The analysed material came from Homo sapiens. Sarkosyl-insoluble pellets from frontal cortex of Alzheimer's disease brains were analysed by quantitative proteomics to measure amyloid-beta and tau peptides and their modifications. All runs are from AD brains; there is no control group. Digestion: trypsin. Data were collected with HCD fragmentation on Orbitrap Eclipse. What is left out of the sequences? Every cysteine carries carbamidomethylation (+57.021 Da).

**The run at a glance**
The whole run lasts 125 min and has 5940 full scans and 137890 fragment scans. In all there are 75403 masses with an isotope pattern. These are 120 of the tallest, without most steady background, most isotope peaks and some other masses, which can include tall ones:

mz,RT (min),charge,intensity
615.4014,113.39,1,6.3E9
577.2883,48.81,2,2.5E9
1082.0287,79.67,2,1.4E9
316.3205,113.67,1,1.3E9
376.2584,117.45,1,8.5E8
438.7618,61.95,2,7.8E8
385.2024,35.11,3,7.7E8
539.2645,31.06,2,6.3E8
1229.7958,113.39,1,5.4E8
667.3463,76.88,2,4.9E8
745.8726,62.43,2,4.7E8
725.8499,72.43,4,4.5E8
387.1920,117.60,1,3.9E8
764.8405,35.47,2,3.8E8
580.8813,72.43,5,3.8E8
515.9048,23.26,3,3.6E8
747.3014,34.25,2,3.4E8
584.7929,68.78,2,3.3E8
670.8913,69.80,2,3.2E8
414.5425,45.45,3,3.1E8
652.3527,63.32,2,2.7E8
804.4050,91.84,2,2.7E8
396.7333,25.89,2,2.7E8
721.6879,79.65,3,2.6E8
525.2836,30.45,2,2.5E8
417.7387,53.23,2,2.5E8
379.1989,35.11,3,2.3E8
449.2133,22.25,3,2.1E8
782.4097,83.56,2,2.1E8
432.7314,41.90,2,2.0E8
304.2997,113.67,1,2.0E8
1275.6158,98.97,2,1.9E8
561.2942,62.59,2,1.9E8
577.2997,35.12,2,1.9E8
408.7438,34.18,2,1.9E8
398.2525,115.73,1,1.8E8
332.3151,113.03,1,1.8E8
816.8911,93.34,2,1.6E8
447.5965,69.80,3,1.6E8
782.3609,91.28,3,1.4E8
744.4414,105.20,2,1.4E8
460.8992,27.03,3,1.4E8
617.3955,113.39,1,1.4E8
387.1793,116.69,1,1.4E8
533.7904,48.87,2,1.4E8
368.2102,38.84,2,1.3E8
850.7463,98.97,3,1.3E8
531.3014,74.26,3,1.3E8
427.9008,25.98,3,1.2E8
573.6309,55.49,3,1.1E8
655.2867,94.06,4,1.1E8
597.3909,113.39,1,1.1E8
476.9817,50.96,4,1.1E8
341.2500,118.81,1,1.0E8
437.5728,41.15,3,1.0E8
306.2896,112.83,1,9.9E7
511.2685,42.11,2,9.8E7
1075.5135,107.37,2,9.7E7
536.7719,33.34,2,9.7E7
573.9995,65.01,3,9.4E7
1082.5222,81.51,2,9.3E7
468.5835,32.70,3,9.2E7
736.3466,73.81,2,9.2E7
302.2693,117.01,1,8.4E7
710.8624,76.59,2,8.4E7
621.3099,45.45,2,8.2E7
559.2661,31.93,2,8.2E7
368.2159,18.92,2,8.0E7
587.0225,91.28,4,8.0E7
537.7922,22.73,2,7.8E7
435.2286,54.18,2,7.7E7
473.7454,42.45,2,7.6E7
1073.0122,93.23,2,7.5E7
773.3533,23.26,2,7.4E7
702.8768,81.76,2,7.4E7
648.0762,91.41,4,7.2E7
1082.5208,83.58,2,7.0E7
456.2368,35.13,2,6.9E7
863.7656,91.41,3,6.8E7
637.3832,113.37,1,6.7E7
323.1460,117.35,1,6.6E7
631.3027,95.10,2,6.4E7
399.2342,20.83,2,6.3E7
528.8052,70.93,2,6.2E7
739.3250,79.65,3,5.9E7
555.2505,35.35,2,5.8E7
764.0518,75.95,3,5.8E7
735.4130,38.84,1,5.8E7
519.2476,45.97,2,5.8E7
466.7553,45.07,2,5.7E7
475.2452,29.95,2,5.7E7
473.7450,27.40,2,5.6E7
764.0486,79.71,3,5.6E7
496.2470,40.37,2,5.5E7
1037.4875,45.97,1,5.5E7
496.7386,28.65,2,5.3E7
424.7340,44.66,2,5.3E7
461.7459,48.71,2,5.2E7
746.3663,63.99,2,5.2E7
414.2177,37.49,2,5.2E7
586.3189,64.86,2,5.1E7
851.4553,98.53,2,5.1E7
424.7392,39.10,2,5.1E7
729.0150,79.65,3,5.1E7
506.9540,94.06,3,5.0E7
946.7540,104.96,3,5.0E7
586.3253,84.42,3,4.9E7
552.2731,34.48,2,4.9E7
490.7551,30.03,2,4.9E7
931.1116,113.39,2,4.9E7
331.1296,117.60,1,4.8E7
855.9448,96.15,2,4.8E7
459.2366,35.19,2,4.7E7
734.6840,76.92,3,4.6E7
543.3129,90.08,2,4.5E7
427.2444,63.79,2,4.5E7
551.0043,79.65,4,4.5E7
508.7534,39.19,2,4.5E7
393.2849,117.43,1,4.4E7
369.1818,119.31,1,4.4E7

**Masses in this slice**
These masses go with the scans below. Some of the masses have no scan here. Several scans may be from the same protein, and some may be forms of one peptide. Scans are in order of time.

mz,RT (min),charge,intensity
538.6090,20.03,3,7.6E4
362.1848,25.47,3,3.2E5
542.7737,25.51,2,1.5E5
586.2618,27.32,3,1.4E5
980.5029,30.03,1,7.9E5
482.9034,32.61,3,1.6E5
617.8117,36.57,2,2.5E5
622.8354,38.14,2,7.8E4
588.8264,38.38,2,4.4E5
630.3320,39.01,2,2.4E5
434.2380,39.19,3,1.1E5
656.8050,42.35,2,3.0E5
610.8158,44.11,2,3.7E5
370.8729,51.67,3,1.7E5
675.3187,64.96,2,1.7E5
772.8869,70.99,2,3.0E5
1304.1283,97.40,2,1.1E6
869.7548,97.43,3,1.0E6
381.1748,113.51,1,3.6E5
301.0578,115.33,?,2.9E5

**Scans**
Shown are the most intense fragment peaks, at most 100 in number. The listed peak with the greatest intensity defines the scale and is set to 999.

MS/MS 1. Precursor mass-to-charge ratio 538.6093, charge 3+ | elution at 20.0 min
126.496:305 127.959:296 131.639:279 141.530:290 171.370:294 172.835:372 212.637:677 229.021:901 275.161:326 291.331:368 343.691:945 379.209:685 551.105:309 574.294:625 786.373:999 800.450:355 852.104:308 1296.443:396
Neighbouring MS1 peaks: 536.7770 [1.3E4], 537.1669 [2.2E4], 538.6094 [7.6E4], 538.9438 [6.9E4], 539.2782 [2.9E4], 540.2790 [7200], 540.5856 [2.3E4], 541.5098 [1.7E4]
Plausible peptides:
1) TRPPPHAAPDGPTSGR, strong
Marked peaks: 786.373 y8, 343.691 b6^2, 379.209 b7^2, 574.294 y6, 275.161 b5^2

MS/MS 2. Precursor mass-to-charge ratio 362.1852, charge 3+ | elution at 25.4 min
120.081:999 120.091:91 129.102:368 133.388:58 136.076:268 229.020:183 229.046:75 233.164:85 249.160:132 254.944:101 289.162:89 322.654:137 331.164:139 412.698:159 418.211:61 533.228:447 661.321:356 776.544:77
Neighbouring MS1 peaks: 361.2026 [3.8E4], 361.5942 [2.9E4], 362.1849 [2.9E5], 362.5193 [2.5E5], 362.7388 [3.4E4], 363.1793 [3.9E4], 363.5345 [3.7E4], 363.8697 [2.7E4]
Plausible peptides:
1) FLYKDENR, very strong
Marked peaks: 120.081 imm F, 533.228 y4, 661.321 y5, 136.076 imm Y, 412.698 y6^2, 331.164 y5^2, 322.654 y5-17^2, 289.162 y2, 233.164 a2, 418.211 y3

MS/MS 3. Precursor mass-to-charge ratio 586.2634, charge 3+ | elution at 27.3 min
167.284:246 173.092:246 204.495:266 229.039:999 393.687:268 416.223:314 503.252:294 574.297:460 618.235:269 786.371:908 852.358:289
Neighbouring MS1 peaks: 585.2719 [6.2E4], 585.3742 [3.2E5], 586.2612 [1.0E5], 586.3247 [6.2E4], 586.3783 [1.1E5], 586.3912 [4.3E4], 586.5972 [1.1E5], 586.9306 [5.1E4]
Plausible peptides:
1) HGSLSADDSTPDASPGSR, weak
Marked peaks: 786.371 y8, 574.297 y6, 416.223 y4, 503.252 y5, 852.358 b9-18, 393.687 y8^2

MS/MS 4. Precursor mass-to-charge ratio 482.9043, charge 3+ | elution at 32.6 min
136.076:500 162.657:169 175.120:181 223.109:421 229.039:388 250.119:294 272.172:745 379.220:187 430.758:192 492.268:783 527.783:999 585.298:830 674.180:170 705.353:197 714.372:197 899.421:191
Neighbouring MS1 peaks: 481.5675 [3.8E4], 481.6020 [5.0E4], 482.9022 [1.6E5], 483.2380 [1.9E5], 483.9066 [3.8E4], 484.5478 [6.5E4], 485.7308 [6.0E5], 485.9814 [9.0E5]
Plausible peptides:
1) NYDAPETVREPR, very strong
Marked peaks: 527.783 y9^2, 585.298 y10^2, 492.268 y8^2, 272.172 y2, 136.076 imm Y, 250.119 a2, 379.220 y6^2, 175.120 y1

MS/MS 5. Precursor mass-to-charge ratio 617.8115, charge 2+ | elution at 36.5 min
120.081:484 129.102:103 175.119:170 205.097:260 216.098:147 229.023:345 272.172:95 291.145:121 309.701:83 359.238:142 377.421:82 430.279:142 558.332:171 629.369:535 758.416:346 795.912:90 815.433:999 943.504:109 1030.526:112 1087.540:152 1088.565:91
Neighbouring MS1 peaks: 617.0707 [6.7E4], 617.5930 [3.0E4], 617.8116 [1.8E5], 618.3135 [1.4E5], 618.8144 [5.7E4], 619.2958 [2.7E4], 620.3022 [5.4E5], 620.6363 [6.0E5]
Plausible peptides:
1) FGSQGEAQAAIR, very strong
Marked peaks: 815.433 y8, 629.369 y6, 120.081 imm F, 758.416 y7, 205.097 b2, 558.332 y5, 175.119 y1, 1087.540 y11, 216.098 internal SQ, 430.279 y4, 359.238 y3, 1030.526 y10, 943.504 y9

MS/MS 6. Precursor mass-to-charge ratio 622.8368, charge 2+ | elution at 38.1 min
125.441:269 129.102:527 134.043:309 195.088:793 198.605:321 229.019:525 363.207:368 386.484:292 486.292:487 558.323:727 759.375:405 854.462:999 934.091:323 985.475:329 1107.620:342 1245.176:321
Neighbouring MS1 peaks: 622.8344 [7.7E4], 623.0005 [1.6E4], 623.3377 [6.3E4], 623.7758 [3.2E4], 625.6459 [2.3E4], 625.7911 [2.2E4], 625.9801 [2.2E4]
Plausible peptides:
1) HGPVPAEAPELK, strong
Marked peaks: 854.462 y8, 195.088 b2, 129.102 y1-18, 486.292 y4, 759.375 b8, 985.475 b10

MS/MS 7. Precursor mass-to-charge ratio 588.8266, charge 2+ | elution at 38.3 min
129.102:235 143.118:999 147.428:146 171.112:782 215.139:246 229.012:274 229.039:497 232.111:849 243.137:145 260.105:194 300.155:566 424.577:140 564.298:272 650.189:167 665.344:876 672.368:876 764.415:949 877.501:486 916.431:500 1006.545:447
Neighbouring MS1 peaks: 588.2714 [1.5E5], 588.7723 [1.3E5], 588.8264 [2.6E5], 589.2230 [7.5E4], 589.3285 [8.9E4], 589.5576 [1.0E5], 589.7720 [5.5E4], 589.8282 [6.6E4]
Plausible peptides:
1) AVEIVTSTSAAK, strong
Marked peaks: 143.118 a2, 764.415 y8, 665.344 y7, 171.112 b2, 300.155 b3, 877.501 y9, 1006.545 y10, 564.298 y6, 129.102 y1-18

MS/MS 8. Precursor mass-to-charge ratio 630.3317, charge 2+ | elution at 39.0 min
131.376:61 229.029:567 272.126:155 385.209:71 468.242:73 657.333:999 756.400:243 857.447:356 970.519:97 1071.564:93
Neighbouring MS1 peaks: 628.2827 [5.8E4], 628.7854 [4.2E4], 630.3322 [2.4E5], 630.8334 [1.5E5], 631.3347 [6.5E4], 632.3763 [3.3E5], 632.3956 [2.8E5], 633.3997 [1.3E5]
Plausible peptides:
1) STTLTVPEQQR, very strong
Marked peaks: 657.333 y5, 857.447 y7, 756.400 y6, 272.126 b3-18, 385.209 b4-18

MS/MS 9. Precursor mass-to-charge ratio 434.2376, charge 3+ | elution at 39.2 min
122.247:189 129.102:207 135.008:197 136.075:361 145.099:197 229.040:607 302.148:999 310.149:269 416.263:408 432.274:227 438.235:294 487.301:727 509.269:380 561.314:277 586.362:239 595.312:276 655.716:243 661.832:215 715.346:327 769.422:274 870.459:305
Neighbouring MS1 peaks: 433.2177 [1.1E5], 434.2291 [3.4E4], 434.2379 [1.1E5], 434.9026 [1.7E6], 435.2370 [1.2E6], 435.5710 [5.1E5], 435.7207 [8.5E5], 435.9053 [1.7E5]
Plausible peptides:
1) KPPDYNVALQR, strong
Marked peaks: 487.301 y4, 416.263 y3, 136.075 imm Y, 715.346 b6, 438.235 b4, 586.362 y5

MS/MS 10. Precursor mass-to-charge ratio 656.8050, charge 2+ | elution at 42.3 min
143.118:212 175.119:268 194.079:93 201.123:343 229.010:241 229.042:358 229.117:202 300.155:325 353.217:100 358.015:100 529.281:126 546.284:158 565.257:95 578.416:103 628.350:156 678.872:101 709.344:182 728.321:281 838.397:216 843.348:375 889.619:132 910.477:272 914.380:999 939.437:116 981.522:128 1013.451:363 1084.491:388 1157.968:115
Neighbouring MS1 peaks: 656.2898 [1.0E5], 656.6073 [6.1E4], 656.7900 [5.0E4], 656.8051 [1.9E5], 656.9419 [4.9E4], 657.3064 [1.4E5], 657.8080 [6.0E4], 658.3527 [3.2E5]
Plausible peptides:
1) EVAVADYTSSDR, very strong
Marked peaks: 914.380 y8, 1084.491 y10, 843.348 y7, 1013.451 y9, 201.123 a2, 300.155 b3, 728.321 y6, 175.119 y1, 229.117 b2, 565.257 y5

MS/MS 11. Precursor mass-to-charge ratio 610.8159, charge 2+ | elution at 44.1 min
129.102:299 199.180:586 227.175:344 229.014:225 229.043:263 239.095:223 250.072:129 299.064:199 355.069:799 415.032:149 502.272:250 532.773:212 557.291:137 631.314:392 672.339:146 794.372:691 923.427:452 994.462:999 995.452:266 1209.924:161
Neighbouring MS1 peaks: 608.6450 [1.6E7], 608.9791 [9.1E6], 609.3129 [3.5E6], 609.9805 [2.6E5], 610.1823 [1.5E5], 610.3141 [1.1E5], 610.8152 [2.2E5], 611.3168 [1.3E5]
Plausible peptides:
1) LLAEYEAGQAR, very strong
Marked peaks: 994.462 y9, 794.372 y7, 199.180 a2, 923.427 y8, 631.314 y6, 227.175 b2, 502.272 y5

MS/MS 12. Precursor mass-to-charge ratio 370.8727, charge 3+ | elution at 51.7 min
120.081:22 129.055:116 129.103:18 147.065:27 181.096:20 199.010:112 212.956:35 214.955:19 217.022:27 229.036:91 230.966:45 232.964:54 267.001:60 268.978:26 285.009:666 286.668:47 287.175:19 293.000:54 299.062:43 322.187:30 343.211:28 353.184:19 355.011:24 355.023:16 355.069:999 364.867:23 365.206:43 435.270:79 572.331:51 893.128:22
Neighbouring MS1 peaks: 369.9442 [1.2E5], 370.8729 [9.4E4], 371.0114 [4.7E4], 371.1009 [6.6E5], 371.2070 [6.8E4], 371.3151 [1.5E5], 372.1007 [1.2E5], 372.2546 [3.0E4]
Plausible peptides:
1) QPAELHLFR, strong
Marked peaks: 435.270 y3, 572.331 y4, 286.668 y4^2, 322.187 y2, 343.211 y5^2, 364.867 prec-18^3, 120.081 imm F

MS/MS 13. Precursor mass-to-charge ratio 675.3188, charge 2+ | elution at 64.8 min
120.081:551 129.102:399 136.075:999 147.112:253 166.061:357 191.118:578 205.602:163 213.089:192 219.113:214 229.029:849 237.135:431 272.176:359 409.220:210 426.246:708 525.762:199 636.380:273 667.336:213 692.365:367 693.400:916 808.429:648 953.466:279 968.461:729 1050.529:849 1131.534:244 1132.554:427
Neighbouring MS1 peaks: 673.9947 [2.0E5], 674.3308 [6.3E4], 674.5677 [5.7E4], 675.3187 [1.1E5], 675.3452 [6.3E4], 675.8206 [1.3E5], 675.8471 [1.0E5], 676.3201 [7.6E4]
Plausible peptides:
1) AFYCDGPLPGPR, very strong
Marked peaks: 136.075 imm Y, 693.400 y7, 968.461 y9, 426.246 y4, 808.429 y8, 191.118 a2, 120.081 imm F, 272.176 y2, 636.380 y6, 1131.534 y10, 219.113 b2, 409.220 y4-17

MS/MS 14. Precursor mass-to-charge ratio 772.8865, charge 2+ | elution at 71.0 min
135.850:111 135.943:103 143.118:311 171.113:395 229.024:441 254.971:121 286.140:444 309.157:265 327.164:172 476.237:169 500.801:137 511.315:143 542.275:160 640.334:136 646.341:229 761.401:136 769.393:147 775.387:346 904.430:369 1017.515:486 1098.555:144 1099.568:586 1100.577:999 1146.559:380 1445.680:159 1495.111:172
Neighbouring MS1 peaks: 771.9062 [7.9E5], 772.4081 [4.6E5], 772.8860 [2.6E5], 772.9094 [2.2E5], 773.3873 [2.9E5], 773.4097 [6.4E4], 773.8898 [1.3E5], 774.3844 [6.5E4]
Plausible peptides:
1) VADLELEEGLAEEK, very strong
Marked peaks: 1017.515 y9, 286.140 b3, 171.113 b2, 1146.559 y10, 904.430 y8, 775.387 y7, 143.118 a2, 646.341 y6, 476.237 y4

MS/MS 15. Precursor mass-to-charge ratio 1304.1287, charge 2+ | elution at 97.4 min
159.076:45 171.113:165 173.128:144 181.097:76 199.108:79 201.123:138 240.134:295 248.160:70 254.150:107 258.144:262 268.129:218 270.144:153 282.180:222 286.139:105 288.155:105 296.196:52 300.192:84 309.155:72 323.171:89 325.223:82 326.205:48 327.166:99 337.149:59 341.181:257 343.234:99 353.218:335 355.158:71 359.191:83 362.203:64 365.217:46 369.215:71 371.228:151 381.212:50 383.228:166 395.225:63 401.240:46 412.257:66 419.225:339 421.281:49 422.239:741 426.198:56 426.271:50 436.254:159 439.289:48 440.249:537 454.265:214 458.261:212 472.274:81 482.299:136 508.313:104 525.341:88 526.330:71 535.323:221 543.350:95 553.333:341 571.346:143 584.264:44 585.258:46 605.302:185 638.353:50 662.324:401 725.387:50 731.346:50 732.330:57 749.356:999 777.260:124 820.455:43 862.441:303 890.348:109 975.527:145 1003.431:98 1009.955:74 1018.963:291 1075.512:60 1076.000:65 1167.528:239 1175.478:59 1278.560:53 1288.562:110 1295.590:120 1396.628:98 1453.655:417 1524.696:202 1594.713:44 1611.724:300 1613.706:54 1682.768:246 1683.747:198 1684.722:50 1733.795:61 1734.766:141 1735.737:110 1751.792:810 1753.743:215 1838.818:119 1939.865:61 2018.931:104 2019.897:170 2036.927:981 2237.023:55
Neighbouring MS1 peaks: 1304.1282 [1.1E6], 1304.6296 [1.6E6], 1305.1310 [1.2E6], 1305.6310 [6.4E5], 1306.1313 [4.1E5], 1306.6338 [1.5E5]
Plausible peptides:
1) ATVSLPRSCAAAGTECLISGWGNTK, strong
Marked peaks: 749.356 y7, 662.324 y6, 419.225 y4, 862.441 y8, 240.134 internal ISG-18, 258.144 internal ISG, 341.181 b4-18, 282.180 internal VSL-18, 454.265 b5-18, 605.302 y5, 270.144 internal TVS-18, 371.228 internal LISG, 975.527 y9, 254.150 b3-18, 288.155 internal TVS, 300.192 internal VSL, 359.191 b4, 472.274 b5, 248.160 y2, 362.203 y3, 732.330 y7-17, 731.346 y7-18, 401.240 internal TVSL

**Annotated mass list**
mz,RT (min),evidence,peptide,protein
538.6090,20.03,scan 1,TRPPPHAAPDGPTSGR,AJM1
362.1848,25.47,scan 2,FLYKDENR,RBM12B
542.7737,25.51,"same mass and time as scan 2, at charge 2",FLYKDENR,RBM12B
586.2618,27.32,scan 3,HGSLSADDSTPDASPGSR (uncertain),"C2CD4C, if the peptide is right"
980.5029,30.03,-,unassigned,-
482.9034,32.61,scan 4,NYDAPETVREPR,PLA2G6
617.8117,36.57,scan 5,FGSQGEAQAAIR,CELF6
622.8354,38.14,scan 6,HGPVPAEAPELK,RIMS1
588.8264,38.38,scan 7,AVEIVTSTSAAK,ZNF638
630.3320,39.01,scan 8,STTLTVPEQQR,RIMS1
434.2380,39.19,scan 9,KPPDYNVALQR,RAPGEF2
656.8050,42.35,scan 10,EVAVADYTSSDR,PLA2G6
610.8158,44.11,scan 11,LLAEYEAGQAR,C2CD4C
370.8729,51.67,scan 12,QPAELHLFR,PLA2G6
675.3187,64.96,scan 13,AFYCDGPLPGPR,AJM1
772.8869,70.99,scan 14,VADLELEEGLAEEK,CAMK4
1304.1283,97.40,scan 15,ATVSLPRSCAAAGTECLISGWGNTK,"Trypsin (P00761) of Sus scrofa, a contaminant"
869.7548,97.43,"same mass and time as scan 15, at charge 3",ATVSLPRSCAAAGTECLISGWGNTK,"Trypsin (P00761) of Sus scrofa, a contaminant"
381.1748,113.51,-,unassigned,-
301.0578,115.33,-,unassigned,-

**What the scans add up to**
- Scans 1 and 13: 2 peptides of Apical junction component 1 homolog (AJM1, C9J069). These scans cover residues 251-262 and 558-573 of its 976 residues.
- Scans 4, 10 and 12: 3 peptides of 85/88 kDa calcium-independent phospholipase A2 (PLA2G6, O60733). These scans cover residues 26-37 and 592-612 of its 806 residues.
- Scans 6 and 8: 2 peptides of Regulating synaptic membrane exocytosis protein 1 (RIMS1, Q86UR5). These scans cover residues 454-465 and 935-945 of its 1692 residues.